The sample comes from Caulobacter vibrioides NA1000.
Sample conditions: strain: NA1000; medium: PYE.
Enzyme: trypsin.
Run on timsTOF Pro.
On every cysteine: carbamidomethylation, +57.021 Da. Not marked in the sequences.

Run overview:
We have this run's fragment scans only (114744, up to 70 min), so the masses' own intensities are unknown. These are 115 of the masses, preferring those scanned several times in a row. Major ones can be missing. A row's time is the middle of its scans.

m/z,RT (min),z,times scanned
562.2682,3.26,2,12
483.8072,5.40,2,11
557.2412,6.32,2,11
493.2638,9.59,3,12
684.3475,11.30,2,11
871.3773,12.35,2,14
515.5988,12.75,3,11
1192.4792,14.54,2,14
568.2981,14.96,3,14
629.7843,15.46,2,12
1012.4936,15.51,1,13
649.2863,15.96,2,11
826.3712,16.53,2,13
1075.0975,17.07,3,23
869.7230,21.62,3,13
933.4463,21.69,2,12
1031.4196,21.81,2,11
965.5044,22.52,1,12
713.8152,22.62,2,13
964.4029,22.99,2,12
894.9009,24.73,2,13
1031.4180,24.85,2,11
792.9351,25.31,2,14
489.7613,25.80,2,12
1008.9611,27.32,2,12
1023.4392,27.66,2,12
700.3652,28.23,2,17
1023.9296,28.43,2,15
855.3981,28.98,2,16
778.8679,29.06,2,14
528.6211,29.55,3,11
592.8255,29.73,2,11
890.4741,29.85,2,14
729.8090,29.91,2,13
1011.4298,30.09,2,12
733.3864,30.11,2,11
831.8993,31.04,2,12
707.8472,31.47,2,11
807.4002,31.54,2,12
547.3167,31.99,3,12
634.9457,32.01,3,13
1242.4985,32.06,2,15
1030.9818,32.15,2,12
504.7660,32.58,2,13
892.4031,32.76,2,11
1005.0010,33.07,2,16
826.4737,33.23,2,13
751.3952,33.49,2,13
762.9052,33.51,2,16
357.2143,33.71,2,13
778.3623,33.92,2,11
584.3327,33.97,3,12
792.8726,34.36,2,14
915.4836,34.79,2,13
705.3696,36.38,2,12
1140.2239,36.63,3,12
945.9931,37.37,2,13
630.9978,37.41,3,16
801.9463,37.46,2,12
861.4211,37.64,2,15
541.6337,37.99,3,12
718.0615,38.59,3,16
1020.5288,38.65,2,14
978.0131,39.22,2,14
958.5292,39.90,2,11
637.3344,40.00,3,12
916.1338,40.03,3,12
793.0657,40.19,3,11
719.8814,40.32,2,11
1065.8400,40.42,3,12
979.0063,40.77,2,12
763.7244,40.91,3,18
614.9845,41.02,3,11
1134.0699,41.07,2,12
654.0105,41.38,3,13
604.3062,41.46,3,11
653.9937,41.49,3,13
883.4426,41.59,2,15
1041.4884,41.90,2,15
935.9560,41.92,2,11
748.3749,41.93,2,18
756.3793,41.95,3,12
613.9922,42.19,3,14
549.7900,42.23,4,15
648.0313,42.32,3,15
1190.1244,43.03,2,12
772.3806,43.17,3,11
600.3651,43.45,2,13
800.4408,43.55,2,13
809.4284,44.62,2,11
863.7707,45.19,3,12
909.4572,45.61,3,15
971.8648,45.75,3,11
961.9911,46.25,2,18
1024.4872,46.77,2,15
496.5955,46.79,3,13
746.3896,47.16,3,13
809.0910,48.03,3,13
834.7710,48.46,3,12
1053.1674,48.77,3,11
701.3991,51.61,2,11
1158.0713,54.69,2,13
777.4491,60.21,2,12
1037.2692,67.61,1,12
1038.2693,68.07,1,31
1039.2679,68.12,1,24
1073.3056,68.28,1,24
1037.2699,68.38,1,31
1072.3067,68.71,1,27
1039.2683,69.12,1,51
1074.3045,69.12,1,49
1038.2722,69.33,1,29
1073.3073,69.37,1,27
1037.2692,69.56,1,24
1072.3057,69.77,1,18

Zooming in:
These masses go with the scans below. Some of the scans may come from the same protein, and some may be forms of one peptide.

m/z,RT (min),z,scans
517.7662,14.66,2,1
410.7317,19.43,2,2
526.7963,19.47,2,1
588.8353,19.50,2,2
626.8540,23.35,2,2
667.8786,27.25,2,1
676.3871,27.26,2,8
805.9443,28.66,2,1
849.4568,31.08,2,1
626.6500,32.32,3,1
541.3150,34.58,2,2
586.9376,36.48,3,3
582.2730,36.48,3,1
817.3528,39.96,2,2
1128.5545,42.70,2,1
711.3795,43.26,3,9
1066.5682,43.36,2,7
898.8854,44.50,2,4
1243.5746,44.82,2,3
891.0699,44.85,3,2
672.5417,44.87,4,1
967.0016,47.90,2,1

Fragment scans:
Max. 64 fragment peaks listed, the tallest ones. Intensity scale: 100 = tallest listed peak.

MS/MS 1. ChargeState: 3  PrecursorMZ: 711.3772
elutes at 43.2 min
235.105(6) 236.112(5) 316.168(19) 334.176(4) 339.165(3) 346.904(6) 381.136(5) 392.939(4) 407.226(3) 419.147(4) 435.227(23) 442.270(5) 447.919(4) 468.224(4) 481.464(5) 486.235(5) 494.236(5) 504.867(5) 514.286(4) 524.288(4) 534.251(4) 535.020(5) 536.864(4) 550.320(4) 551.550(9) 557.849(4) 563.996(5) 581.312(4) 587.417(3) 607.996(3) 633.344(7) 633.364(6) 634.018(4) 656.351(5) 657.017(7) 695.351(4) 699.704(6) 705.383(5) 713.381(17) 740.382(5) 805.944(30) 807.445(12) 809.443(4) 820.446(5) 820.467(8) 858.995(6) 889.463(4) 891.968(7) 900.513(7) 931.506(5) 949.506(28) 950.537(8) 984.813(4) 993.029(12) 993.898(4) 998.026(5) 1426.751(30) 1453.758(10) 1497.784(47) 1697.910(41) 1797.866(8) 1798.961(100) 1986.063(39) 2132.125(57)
Likeliest peptide: FSVTSLASYEVKPGLTAYAK
P(correct): 90%
From: TonB-dependent receptor (CCNA_02910, A0A0H3CBS1)
Labelled peaks: 235.105 is b2, 316.168 is b3-H2O, 334.176 is b3, 407.226 is a4, 435.227 is b4, 633.344 is y18(3+), 705.383 is b13(2+), 740.382 is y14-H2O(2+), 805.944 is y15(2+), 820.467 is y8, 949.506 is y18(2+), 993.029 is y19(2+), 1426.751 is y13, 1497.784 is y14, 1697.910 is y16, 1798.961 is y17, 2132.125 is p

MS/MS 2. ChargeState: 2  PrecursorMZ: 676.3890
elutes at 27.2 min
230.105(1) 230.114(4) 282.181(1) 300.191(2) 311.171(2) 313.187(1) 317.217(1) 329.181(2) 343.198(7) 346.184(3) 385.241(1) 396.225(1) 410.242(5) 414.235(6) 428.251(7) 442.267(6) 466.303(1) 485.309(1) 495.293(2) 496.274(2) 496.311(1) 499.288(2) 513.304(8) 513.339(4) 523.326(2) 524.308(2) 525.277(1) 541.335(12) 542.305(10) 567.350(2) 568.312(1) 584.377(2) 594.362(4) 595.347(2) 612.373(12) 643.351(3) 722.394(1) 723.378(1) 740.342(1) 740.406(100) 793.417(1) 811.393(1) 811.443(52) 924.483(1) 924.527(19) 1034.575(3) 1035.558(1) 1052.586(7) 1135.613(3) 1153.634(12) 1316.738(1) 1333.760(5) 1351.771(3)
Likeliest peptide: VVTQLAPTPVGNR
P(correct): 99%
From: TonB-dependent receptor (CCNA_02910, A0A0H3CBS1)
Labelled peaks: 230.114 is internal TQ, 282.181 is b3-H2O, 300.191 is b3, 311.171 is internal VTQ-H2O, 313.187 is internal QLA, 329.181 is internal VTQ, 343.198 is internal TQL, 346.184 is y3, 410.242 is b4-H2O, 414.235 is internal TQLA, 428.251 is b4, 442.267 is internal VTQL, 513.339 is a5, 523.326 is b5-H2O, 524.308 is b5-NH3, 525.277 is y5-NH3, 541.335 is b5, 542.305 is y5, 568.312 is y11-H2O(2+), 584.377 is a6, 594.362 is b6-H2O, 595.347 is b6-NH3, 612.373 is b6, 643.351 is y6, 722.394 is y7-H2O, 723.378 is y7-NH3, 740.406 is y7, 811.443 is y8, 924.527 is y9, 1034.575 is y10-H2O, 1035.558 is y10-NH3, 1052.586 is y10, 1135.613 is y11-H2O, 1153.634 is y11, 1351.771 is p

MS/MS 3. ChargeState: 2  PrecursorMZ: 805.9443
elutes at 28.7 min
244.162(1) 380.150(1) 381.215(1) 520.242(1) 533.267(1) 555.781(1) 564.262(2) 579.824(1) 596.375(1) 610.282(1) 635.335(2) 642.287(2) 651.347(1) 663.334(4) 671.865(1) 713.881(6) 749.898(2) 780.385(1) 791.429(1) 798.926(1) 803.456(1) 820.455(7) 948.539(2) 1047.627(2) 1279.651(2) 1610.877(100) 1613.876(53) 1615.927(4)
Likeliest peptide: LASYEVKPGLTAYAK
P(correct): 90%
From: TonB-dependent receptor (CCNA_02910, A0A0H3CBS1)
Labelled peaks: 244.162 is a3, 381.215 is y3, 564.262 is b5, 579.824 is y11-H2O(2+), 635.335 is a6, 663.334 is b6, 713.881 is y13(2+), 791.429 is b7, 820.455 is y8, 948.539 is y9, 1047.627 is y10, 1610.877 is p

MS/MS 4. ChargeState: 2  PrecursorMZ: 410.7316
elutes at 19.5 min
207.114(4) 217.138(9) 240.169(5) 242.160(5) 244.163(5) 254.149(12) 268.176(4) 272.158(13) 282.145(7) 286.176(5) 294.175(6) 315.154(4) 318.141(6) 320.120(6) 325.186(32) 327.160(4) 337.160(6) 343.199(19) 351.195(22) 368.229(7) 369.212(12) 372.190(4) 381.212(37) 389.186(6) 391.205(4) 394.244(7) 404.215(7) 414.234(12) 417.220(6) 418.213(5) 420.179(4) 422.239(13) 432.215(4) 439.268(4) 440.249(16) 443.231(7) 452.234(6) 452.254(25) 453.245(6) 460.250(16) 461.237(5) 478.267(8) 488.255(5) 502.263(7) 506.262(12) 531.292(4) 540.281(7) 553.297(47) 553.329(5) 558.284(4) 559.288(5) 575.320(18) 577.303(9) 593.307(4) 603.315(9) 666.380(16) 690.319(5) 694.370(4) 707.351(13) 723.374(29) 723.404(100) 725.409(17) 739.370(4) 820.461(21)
Likeliest peptide: PGLTAYAK
P(correct): 99%
From: TonB-dependent receptor (CCNA_02910, A0A0H3CBS1)
Labelled peaks: 240.169 is a3, 254.149 is internal GLT-H2O, 272.158 is internal GLT, 286.176 is internal LTA, 325.186 is y6-NH3(2+), 343.199 is internal GLTA, 369.212 is b4, 381.212 is y3, 422.239 is b5-H2O, 440.249 is b5, 452.254 is y4, 553.297 is y5, 575.320 is a6, 603.315 is b6, 666.380 is y6, 723.404 is y7

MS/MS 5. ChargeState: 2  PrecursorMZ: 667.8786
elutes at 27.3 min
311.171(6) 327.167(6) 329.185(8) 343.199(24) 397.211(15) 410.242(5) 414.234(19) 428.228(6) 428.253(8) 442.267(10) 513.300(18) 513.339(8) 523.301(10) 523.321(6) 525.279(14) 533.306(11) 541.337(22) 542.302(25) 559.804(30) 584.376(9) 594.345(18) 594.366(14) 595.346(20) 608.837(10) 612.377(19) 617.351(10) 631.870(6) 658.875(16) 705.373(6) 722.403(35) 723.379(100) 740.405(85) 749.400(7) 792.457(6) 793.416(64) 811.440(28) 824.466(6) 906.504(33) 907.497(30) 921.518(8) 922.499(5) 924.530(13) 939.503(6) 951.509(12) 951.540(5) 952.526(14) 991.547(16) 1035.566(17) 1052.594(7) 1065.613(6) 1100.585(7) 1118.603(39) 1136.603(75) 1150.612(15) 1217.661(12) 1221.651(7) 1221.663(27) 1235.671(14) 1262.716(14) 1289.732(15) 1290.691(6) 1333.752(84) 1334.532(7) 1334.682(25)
Likeliest peptide: unidentified

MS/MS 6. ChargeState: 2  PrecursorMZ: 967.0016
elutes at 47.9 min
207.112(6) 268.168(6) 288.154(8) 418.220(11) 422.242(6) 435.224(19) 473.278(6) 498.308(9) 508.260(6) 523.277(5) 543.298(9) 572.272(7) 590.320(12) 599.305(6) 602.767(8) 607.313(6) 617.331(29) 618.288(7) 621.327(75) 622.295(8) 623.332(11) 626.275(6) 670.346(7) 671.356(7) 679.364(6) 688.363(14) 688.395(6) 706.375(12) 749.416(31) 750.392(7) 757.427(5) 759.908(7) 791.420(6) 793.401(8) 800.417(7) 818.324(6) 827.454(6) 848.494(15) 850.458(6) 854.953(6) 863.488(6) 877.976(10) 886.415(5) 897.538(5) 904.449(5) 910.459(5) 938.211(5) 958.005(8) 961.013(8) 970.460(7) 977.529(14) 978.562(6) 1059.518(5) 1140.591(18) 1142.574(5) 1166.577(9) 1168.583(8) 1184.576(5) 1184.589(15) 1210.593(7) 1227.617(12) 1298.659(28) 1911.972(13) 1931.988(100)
Against scan 1, this peptide measures about 199.12 Da lighter. Recurring here: scan 1's b4. Shifted by that mass: scan 1's y13 to 1227.617 (y11 here), y14 to 1298.659 (y12 here).
Likeliest peptide: FSVTSLASYEVKPGLTAY
P(correct): 99%
From: TonB-dependent receptor (CCNA_02910, A0A0H3CBS1)
Labelled peaks: 207.112 is a2, 288.154 is internal SVT, 435.224 is b4, 617.331 is b6-H2O, 621.327 is y6, 688.363 is b7-H2O, 706.375 is b7, 749.416 is y7, 791.420 is y15-H2O(2+), 793.401 is b8, 800.417 is y15(2+), 848.494 is y8, 958.005 is p-H2O(2+), 977.529 is y9, 1140.591 is y10, 1166.577 is b11-H2O, 1184.589 is b11, 1210.593 is y11-NH3, 1227.617 is y11, 1298.659 is y12

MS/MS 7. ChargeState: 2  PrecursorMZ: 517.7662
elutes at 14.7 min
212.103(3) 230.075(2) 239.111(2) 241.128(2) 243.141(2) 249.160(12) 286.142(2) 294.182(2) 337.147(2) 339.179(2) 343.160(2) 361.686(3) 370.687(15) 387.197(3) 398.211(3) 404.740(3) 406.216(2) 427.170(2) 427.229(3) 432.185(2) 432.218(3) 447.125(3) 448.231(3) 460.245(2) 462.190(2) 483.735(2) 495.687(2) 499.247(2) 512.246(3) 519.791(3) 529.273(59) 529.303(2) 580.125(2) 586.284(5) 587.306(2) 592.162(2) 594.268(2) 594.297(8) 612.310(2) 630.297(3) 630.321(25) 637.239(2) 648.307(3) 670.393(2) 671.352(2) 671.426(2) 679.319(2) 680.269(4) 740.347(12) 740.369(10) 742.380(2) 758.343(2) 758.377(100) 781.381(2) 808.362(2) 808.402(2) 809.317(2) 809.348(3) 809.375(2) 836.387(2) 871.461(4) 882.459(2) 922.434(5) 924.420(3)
Likeliest peptide: YIQTPQER
P(correct): 99%
From: TonB-dependent receptor (CCNA_02910, A0A0H3CBS1)
Labelled peaks: 249.160 is a2, 370.687 is y6-H2O(2+), 387.197 is b3-H2O, 427.229 is y7-H2O(2+), 432.218 is y3, 512.246 is y4-NH3, 529.273 is y4, 586.284 is b5-NH3, 612.310 is y5-H2O, 630.321 is y5, 740.369 is y6-H2O, 758.377 is y6, 871.461 is y7

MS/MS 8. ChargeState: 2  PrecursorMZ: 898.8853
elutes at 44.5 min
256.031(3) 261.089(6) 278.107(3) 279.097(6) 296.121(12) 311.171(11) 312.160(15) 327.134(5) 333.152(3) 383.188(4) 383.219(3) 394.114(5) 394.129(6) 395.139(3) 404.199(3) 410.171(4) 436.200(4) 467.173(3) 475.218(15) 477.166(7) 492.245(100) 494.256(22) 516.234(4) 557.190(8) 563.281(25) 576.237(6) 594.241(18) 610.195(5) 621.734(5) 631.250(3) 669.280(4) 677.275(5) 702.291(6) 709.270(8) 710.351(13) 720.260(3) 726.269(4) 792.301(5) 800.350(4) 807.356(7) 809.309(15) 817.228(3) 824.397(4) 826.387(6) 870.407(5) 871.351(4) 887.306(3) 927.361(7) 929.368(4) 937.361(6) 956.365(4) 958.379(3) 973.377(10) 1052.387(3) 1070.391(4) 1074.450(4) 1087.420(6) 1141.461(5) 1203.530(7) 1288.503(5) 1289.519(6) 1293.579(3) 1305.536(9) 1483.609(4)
Likeliest peptide: YDDTVDTYNFAPVNY
P(correct): 99%
From: TonB-dependent receptor (CCNA_02910, A0A0H3CBS1)
Labelled peaks: 261.089 is b2-H2O, 279.097 is b2, 296.121 is y2, 311.171 is internal PVN, 394.129 is b3, 475.218 is y4-NH3, 477.166 is b4-H2O, 492.245 is y4, 563.281 is y5, 576.237 is b5-H2O, 594.241 is b5, 709.270 is b6, 710.351 is y6, 792.301 is b7-H2O, 824.397 is y7, 973.377 is b8, 1070.391 is b9-NH3, 1087.420 is b9, 1203.530 is y10, 1288.503 is b11-NH3, 1305.536 is b11

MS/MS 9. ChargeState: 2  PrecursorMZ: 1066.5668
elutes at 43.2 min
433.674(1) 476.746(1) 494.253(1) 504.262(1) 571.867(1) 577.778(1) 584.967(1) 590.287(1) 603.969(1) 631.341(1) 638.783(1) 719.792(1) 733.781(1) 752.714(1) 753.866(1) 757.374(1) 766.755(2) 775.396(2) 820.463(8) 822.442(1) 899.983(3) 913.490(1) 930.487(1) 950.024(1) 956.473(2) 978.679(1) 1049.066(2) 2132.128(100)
Likeliest peptide: FSVTSLASYEVKPGLTAYAK
P(correct): 60%
Competing matches: something else - 40%
From: TonB-dependent receptor (CCNA_02910, A0A0H3CBS1), if the peptide is right
Labelled peaks: 775.396 is b8-H2O, 820.463 is y8, 899.983 is y17(2+), 956.473 is b9, 2132.128 is p

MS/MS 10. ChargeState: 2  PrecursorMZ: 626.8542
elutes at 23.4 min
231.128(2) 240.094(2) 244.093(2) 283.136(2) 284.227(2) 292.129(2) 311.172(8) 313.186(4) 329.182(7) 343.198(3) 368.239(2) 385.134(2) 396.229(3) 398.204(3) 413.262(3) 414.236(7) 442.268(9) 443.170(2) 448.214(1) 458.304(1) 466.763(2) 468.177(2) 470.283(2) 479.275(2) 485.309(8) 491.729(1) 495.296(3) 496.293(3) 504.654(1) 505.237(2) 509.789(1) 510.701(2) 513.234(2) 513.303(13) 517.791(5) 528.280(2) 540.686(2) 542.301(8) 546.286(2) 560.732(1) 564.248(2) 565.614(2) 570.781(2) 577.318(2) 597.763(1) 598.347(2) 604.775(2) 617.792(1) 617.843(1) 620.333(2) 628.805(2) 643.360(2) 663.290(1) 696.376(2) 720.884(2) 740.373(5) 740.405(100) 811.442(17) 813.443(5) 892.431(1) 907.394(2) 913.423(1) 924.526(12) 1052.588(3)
Relative to scan 2, this peptide measures about 99.07 Da lighter. Shared peaks include that scan's y5, y6, y7, y8, y9 and y10. Shifted by that mass: scan 2's b4 to 329.182 (b3 here), b5 to 442.268 (b4 here), b6 to 513.303 (b5 here).
Likeliest peptide: VTQLAPTPVGNR
P(correct): 99%
From: TonB-dependent receptor (CCNA_02910, A0A0H3CBS1)
Labelled peaks: 311.172 is b3-H2O, 313.186 is internal QLA, 329.182 is b3, 343.198 is internal TQL, 414.236 is internal TQLA, 442.268 is b4, 485.309 is a5, 495.296 is b5-H2O, 513.303 is b5, 517.791 is y10-H2O(2+), 542.301 is y5, 577.318 is y11(2+), 617.843 is p-H2O(2+), 643.360 is y6, 740.405 is y7, 811.442 is y8, 924.526 is y9, 1052.588 is y10

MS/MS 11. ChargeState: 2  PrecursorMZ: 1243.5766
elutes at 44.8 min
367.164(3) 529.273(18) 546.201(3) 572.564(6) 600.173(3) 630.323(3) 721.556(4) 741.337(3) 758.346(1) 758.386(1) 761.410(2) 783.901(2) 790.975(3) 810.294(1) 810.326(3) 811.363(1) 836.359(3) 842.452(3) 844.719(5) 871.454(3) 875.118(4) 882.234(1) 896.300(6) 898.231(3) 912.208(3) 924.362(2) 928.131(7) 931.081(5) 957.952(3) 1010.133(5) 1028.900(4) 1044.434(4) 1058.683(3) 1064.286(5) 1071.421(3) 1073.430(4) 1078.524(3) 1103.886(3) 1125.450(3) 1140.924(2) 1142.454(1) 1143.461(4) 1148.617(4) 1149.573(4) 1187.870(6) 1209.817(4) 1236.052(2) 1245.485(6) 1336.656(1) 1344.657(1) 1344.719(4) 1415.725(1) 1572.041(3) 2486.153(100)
Relative to scan 7, the neutral mass is about 1451.62 Da heavier. Recurring here: that scan's y4, y5, y6 and y7.
Likeliest peptide: DDTVDTYNFAPVNYIQTPQER
P(correct): 90%
From: TonB-dependent receptor (CCNA_02910, A0A0H3CBS1)
Labelled peaks: 529.273 is y4, 546.201 is b5, 630.323 is y5, 758.386 is y6, 810.326 is b7, 871.454 is y7, 924.362 is b8, 1071.421 is b9, 1125.450 is b10-NH3, 1142.454 is b10, 1415.725 is y12, 2486.153 is p

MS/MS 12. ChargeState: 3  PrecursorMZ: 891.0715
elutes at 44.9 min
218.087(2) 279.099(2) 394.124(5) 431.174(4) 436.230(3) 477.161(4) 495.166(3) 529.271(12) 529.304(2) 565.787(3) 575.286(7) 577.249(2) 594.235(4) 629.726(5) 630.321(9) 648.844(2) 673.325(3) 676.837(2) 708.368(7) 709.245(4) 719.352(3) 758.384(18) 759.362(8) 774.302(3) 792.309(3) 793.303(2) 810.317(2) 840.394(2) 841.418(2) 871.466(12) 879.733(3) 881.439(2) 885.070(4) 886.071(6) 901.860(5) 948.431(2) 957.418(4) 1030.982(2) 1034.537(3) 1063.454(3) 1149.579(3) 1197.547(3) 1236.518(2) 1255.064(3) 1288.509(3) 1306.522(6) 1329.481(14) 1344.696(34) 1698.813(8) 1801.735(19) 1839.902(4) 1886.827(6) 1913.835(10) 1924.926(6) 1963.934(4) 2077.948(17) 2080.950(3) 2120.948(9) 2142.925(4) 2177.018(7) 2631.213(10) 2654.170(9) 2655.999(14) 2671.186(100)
Compared with scan 11, this peptide measures about 185.05 Da heavier. Shared peaks include scan 11's y4, y5, y6 and y7.
Likeliest peptide: YDDTVDTYNFAPVNYIQTPQER and a sodium ion in place of a proton (+21.982 Da), position not fixed by the fragments
P(correct): 90%
From: TonB-dependent receptor (CCNA_02910, A0A0H3CBS1)
Labelled peaks: 279.099 is b2, 394.124 is b3, 431.174 is internal DDTV, 436.230 is y7(2+), 477.161 is b4-H2O, 495.166 is b4, 529.271 is y4, 565.787 is y9-H2O(2+), 594.235 is b5, 630.321 is y5, 708.368 is y12(2+), 758.384 is y6, 871.466 is y7, 885.070 is p-H2O(3+), 1030.982 is y17-NH3(2+), 1034.537 is y8, 1344.696 is y11, 1839.902 is y15, 1913.835 is b16, 2077.948 is y17, 2142.925 is b18, 2177.018 is y18, 2671.186 is p

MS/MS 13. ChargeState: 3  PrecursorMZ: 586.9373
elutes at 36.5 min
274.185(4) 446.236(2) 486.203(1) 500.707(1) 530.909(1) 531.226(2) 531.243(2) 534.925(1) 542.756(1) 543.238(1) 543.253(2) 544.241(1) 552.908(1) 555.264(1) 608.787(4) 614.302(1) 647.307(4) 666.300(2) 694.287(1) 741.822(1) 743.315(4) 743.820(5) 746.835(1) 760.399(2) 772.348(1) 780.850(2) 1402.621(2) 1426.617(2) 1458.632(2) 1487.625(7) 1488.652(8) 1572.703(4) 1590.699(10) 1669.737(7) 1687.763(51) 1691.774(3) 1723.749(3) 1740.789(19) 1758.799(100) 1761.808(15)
Likeliest peptide: no confident match

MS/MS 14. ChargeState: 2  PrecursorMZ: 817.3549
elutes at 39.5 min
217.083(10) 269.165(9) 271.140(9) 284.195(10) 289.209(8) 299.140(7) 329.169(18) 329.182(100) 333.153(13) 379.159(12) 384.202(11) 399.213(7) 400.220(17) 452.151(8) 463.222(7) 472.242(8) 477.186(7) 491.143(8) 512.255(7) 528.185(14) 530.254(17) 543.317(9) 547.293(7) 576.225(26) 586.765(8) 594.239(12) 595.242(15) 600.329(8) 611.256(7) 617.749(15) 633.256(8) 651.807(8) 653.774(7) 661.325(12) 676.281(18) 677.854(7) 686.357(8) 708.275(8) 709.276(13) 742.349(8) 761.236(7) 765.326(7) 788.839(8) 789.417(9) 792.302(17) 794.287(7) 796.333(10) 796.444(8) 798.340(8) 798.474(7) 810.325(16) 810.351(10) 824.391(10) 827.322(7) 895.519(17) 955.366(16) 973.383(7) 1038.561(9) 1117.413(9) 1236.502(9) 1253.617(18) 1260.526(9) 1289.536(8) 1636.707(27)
Against scan 8, this peptide measures about 163.06 Da lighter. The peaks in common include scan 8's b5, b6 and b8. Shifted by that mass: that scan's y4 to 329.182 (y3 here), y5 to 400.220 (y4 here), y6 to 547.293 (y5 here), y7 to 661.325 (y6 here).
Likeliest peptide: YDDTVDTYNFAPVN
P(correct): 99%
From: TonB-dependent receptor (CCNA_02910, A0A0H3CBS1)
Labelled peaks: 329.182 is y3, 333.153 is internal NFA, 379.159 is internal TYN, 400.220 is y4, 530.254 is y5-NH3, 547.293 is y5, 576.225 is b5-H2O, 594.239 is b5, 661.325 is y6, 709.276 is b6, 792.302 is b7-H2O, 810.325 is b7, 824.391 is y7, 955.366 is b8-H2O, 973.383 is b8

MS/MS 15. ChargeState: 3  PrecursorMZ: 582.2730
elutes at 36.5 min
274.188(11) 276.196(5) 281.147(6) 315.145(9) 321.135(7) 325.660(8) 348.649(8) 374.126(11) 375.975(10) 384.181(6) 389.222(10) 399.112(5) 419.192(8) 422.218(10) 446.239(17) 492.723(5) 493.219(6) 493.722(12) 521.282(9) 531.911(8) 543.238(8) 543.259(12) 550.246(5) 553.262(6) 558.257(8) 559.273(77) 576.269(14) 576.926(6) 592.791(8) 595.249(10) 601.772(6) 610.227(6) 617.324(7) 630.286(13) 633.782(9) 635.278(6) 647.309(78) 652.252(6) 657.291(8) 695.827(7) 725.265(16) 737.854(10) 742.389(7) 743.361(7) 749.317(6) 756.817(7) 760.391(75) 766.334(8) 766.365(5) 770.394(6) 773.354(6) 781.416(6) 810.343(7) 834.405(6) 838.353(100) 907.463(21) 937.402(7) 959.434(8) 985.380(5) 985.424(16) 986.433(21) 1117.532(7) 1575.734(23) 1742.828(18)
Likeliest peptide: APTSADSALFLSNGDVR plus an aluminium ion in place of three protons (+23.958 Da), site not determined
P(correct): 40%
Competing matches: something else - 60%
From: TonB-dependent receptor (CCNA_02910, A0A0H3CBS1), if the peptide is right
Labelled peaks: 274.188 is y2, 389.222 is y3, 399.112 is internal TSAD[+23.9581], 446.239 is y4, 543.259 is y5-NH3, 576.269 is p-H2O(3+), 630.286 is y6-NH3, 647.309 is y6, 725.265 is b8, 742.389 is y7-H2O, 743.361 is y7-NH3, 760.391 is y7, 838.353 is b9, 907.463 is y8, 985.424 is b10

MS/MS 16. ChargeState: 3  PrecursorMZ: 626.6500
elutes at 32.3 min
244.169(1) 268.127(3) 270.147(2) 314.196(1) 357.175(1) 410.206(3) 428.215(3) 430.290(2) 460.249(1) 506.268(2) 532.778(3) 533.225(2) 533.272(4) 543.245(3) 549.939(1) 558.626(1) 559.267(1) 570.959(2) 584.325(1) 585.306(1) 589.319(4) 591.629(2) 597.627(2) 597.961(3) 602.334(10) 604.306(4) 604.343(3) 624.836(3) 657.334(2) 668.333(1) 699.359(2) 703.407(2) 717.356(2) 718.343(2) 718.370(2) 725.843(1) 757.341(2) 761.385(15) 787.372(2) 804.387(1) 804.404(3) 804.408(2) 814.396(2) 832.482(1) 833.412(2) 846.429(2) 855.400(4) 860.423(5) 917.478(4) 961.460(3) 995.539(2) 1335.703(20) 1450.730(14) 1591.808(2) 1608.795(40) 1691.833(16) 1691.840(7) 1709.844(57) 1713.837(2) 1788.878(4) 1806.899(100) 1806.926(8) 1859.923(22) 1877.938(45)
Likeliest peptide: APTSADSALFLSN[+0.9840]GDVRR
P(correct): 98%
From: TonB-dependent receptor (CCNA_02910, A0A0H3CBS1)
Labelled peaks: 270.147 is b3, 314.196 is y2-NH3, 357.175 is b4, 410.206 is b5-H2O, 428.215 is b5, 430.290 is y3, 532.778 is y9(2+), 543.245 is b6, 584.325 is y5-H2O, 585.306 is y5-NH3, 589.319 is y10(2+), 602.334 is y5, 624.836 is y11(2+), 699.359 is y6-H2O, 717.356 is y6, 761.385 is y14(2+), 787.372 is y7-NH3, 804.404 is y7, 814.396 is b9, 846.429 is y16-H2O(2+), 917.478 is y8, 961.460 is b10, 1335.703 is y12, 1450.730 is y13, 1608.795 is y15, 1691.833 is y16-H2O, 1709.844 is y16, 1788.878 is y17-H2O, 1806.899 is y17, 1877.938 is p

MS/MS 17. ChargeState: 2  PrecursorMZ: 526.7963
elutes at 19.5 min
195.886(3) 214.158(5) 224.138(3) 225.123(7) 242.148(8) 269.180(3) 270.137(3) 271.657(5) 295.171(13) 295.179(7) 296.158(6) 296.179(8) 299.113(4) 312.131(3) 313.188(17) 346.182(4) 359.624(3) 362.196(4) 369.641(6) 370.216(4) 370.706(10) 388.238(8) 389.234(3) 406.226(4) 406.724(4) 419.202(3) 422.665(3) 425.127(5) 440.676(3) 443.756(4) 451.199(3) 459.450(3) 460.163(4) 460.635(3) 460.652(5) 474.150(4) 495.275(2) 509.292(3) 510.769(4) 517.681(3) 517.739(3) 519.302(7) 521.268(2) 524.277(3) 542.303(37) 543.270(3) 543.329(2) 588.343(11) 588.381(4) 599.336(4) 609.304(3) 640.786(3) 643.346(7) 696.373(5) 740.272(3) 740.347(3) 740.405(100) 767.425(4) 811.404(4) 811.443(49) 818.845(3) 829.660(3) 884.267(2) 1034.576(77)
Compared with scan 10, this peptide measures about 200.12 Da lighter. Shared peaks include scan 10's y5, y6, y7 and y8. Moved by the same mass: that scan's b4 to 242.148 (b2 here), b5 to 313.188 (b3 here).
Likeliest peptide: QLAPTPVGNR
P(correct): 99%
From: TonB-dependent receptor (CCNA_02910, A0A0H3CBS1)
Labelled peaks: 214.158 is a2, 224.138 is b2-H2O, 225.123 is b2-NH3, 242.148 is b2, 271.657 is y5(2+), 295.179 is b3-H2O, 296.158 is b3-NH3, 313.188 is b3, 346.182 is y3, 362.196 is y7-NH3(2+), 370.706 is y7(2+), 406.226 is y8(2+), 542.303 is y5, 643.346 is y6, 740.405 is y7, 811.443 is y8

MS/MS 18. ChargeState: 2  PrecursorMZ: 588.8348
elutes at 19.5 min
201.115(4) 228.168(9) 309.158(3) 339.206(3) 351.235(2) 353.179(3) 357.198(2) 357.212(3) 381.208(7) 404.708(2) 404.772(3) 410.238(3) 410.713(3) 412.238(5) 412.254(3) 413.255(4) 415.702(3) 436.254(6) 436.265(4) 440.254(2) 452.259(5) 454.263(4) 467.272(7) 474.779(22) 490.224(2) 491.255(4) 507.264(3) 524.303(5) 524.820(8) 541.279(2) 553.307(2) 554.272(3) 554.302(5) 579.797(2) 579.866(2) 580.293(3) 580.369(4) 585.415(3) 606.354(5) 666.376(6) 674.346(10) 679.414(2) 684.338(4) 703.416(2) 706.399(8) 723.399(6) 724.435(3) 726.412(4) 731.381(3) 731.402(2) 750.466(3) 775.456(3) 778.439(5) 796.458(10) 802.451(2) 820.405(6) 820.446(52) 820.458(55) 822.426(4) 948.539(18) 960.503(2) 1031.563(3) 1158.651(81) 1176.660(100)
Compared with scan 4, this peptide measures about 356.21 Da heavier. Recurring here: that scan's y3, y4, y5, y6 and y7. Moved by the same mass: that scan's b5 to 796.458 (b8 here).
Likeliest peptide: EVKPGLTAYAK
P(correct): 99%
From: TonB-dependent receptor (CCNA_02910, A0A0H3CBS1)
Labelled peaks: 339.206 is b3-H2O, 357.212 is b3, 381.208 is y3, 436.254 is b4-H2O, 452.259 is y4, 454.263 is b4, 474.779 is y9(2+), 507.264 is b10-NH3(2+), 524.303 is y10(2+), 553.307 is y5, 606.354 is b6-H2O, 666.376 is y6, 723.399 is y7, 778.439 is b8-H2O, 796.458 is b8, 802.451 is y8-H2O, 820.458 is y8, 948.539 is y9, 1176.660 is p

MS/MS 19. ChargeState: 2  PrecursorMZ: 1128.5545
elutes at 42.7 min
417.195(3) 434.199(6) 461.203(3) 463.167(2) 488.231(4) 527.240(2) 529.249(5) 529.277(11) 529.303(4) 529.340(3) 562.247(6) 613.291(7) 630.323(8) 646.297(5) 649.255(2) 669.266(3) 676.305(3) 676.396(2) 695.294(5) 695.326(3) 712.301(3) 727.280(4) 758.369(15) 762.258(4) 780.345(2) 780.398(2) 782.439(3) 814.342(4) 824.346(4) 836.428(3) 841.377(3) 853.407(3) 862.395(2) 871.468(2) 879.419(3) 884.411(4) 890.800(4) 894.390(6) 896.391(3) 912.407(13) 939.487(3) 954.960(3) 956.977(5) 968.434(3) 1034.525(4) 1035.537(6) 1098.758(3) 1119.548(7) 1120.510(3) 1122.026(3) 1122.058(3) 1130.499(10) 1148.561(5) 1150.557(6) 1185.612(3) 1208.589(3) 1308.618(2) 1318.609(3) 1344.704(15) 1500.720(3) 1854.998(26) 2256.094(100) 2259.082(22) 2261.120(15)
Against scan 11, the neutral mass is about 230.04 Da lighter. Shared peaks include that scan's y4, y5, y6 and y7. Shifted by that mass: that scan's b9 to 841.377 (b7 here), b10 to 912.407 (b8 here).
Likeliest peptide: TVDTYNFAPVNYIQTPQER
P(correct): 99%
From: TonB-dependent receptor (CCNA_02910, A0A0H3CBS1)
Labelled peaks: 417.195 is b4, 529.277 is y4, 562.247 is b5-H2O, 613.291 is y5-NH3, 630.323 is y5, 676.305 is b6-H2O, 758.369 is y6, 824.346 is b7-NH3, 841.377 is b7, 871.468 is y7, 884.411 is a8, 894.390 is b8-H2O, 912.407 is b8, 1034.525 is y8, 1119.548 is p-H2O(2+), 1148.561 is y9, 1344.704 is y11, 2256.094 is p

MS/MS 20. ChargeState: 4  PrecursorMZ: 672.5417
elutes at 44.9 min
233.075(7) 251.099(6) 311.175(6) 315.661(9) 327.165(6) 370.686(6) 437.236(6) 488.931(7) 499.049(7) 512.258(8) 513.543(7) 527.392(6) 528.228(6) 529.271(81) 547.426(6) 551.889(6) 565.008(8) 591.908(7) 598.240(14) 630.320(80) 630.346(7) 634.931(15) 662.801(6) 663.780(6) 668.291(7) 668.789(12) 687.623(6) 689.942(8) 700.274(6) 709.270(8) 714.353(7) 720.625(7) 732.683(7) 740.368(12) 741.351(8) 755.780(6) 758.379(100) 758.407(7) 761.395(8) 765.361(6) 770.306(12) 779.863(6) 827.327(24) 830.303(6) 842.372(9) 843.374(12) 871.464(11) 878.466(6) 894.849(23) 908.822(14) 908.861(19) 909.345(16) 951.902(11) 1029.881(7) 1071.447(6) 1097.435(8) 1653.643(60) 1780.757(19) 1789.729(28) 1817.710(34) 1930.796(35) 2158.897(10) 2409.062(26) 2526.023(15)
Likeliest peptide: YDDTVDTYNFAPVNYIQTPQER and a calcium ion in place of two protons (+37.947 Da), position not fixed by the fragments
P(correct): 40%
Competing matches: something else - 60%
From: TonB-dependent receptor (CCNA_02910, A0A0H3CBS1), if the peptide is right
Labelled peaks: 251.099 is a2, 315.661 is y5(2+), 327.165 is internal QTP, 370.686 is y6-H2O(2+), 529.271 is y4, 630.320 is y5, 668.291 is p-NH3(4+), 740.368 is y6-H2O, 741.351 is y6-NH3, 758.379 is y6, 871.464 is y7, 1653.643 is b14, 2158.897 is b18, 2409.062 is y20

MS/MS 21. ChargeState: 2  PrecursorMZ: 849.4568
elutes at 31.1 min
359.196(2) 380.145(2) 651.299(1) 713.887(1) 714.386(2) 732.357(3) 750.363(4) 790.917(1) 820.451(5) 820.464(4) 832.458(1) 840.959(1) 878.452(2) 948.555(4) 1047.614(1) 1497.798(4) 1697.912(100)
Against scan 3, the neutral mass is about 87.03 Da heavier. The peaks in common include scan 3's y8, y9, y10 and y13(2+). Moved by the same mass: that scan's b5 to 651.299 (b6 here), b6 to 750.363 (b7 here), b7 to 878.452 (b8 here).
Likeliest peptide: SLASYEVKPGLTAYAK
P(correct): 90%
From: TonB-dependent receptor (CCNA_02910, A0A0H3CBS1)
Labelled peaks: 359.196 is b4, 651.299 is b6, 713.887 is y13(2+), 714.386 is y13(2+)+i, 732.357 is b7-H2O, 750.363 is b7, 820.451 is y8, 840.959 is p-NH3(2+), 878.452 is b8, 948.555 is y9, 1047.614 is y10, 1497.798 is y14, 1697.912 is p

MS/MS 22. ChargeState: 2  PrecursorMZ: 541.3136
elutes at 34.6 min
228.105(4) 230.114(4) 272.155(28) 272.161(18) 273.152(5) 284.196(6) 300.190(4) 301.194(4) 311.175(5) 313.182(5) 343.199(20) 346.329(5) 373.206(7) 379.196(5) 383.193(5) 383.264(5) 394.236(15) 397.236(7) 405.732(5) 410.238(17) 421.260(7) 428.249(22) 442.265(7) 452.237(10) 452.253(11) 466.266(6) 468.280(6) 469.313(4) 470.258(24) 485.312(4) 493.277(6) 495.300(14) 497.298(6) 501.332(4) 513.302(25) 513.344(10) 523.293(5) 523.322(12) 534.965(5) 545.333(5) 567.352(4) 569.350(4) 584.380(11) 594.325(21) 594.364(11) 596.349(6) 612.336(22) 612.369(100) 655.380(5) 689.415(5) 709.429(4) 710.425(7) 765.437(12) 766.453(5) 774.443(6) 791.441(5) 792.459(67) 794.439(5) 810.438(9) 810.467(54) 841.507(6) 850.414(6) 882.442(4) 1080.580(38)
Relative to scan 2, this peptide measures about 270.15 Da lighter. Shared peaks include that scan's b3, b4 and b6. Shifted by that mass: scan 2's y5 to 272.161 (y3 here), y6 to 373.206 (y4 here), y7 to 470.258 (y5 here).
Likeliest peptide: VVTQLAPTPVG
P(correct): 99%
From: TonB-dependent receptor (CCNA_02910, A0A0H3CBS1)
Labelled peaks: 230.114 is internal TQ, 272.161 is y3, 300.190 is b3, 343.199 is internal TQL, 373.206 is y4, 410.238 is b4-H2O, 428.249 is b4, 442.265 is internal VTQL, 452.253 is y5-H2O, 470.258 is y5, 523.322 is b5-H2O, 594.364 is b6-H2O, 612.369 is b6, 792.459 is b8-H2O, 810.467 is b8

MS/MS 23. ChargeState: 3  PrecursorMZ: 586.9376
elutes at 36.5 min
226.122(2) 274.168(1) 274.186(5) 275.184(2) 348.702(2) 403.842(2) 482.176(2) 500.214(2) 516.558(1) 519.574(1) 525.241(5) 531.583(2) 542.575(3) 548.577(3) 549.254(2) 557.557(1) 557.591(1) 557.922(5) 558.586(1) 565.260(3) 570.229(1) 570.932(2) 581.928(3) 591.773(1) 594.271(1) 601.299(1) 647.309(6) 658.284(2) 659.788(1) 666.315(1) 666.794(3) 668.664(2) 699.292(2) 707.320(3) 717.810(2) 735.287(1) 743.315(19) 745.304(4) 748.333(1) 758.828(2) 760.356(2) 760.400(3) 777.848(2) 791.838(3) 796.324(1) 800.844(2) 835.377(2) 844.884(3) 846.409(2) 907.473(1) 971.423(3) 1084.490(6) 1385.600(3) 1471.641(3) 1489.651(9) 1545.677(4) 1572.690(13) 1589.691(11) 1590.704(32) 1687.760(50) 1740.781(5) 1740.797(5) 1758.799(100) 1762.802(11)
Relative to scan 16, this peptide measures about 119.14 Da lighter. Shifted by that mass: scan 16's y15 to 1489.651 (y14 here), y16 to 1590.704 (y15 here), y17 to 1687.760 (y16 here).
Likeliest peptide: APTSADSALFLSNGDVR and a potassium ion in place of a proton (+37.956 Da), position not fixed by the fragments
P(correct): 90%
From: TonB-dependent receptor (CCNA_02910, A0A0H3CBS1)
Labelled peaks: 274.186 is y2, 647.309 is y6, 666.315 is y12(2+), 760.400 is y7, 835.377 is y16-H2O(2+), 907.473 is y8, 1385.600 is y13-NH3, 1471.641 is y14-H2O, 1489.651 is y14, 1572.690 is y15-H2O, 1590.704 is y15, 1687.760 is y16, 1758.799 is p

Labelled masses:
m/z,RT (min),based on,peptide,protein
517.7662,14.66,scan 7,YIQTPQER,TonB-dependent receptor (A0A0H3CBS1)
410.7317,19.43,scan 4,PGLTAYAK,TonB-dependent receptor (A0A0H3CBS1)
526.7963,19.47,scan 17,QLAPTPVGNR,TonB-dependent receptor (A0A0H3CBS1)
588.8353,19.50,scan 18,EVKPGLTAYAK,TonB-dependent receptor (A0A0H3CBS1)
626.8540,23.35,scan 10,VTQLAPTPVGNR,TonB-dependent receptor (A0A0H3CBS1)
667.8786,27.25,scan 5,unlabelled,-
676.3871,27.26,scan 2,VVTQLAPTPVGNR,TonB-dependent receptor (A0A0H3CBS1)
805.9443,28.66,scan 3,LASYEVKPGLTAYAK,TonB-dependent receptor (A0A0H3CBS1)
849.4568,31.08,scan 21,SLASYEVKPGLTAYAK,TonB-dependent receptor (A0A0H3CBS1)
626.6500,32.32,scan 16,APTSADSALFLSN[+0.9840]GDVRR,TonB-dependent receptor (A0A0H3CBS1)
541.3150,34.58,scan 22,VVTQLAPTPVG,TonB-dependent receptor (A0A0H3CBS1)
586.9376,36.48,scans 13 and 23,"APTSADSALFLSNGDVR, carrying a potassium ion in place of a proton (+37.956 Da) at an undetermined site",TonB-dependent receptor (A0A0H3CBS1)
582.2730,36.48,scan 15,APTSADSALFLSNGDVR with an aluminium ion in place of three protons (+23.958 Da) (unlocalised) (only a guess),"TonB-dependent receptor (A0A0H3CBS1), if the peptide is right"
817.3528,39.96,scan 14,YDDTVDTYNFAPVN,TonB-dependent receptor (A0A0H3CBS1)
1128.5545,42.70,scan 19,TVDTYNFAPVNYIQTPQER,TonB-dependent receptor (A0A0H3CBS1)
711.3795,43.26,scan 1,FSVTSLASYEVKPGLTAYAK,TonB-dependent receptor (A0A0H3CBS1)
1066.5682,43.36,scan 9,FSVTSLASYEVKPGLTAYAK (uncertain),"TonB-dependent receptor (A0A0H3CBS1), if the peptide is right"
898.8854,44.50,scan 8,YDDTVDTYNFAPVNY,TonB-dependent receptor (A0A0H3CBS1)
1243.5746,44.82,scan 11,DDTVDTYNFAPVNYIQTPQER,TonB-dependent receptor (A0A0H3CBS1)
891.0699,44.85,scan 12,"YDDTVDTYNFAPVNYIQTPQER plus a sodium ion in place of a proton (+21.982 Da), site not determined",TonB-dependent receptor (A0A0H3CBS1)
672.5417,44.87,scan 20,"YDDTVDTYNFAPVNYIQTPQER and a calcium ion in place of two protons (+37.947 Da), position not fixed by the fragments (only a guess)","TonB-dependent receptor (A0A0H3CBS1), if the peptide is right"
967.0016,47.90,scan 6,FSVTSLASYEVKPGLTAY,TonB-dependent receptor (A0A0H3CBS1)

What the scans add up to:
- Scans 1, 2, 3, 4, 6, 7, 8, 10, 11, 12, 14, 16, 17, 18, 19, 21, 22 and 23: 18 peptides of TonB-dependent receptor (CCNA_02910, A0A0H3CBS1). These scans cover residues 273-332 and 340-352 of its 979 residues. Scans 9, 15 and 20 may belong here too.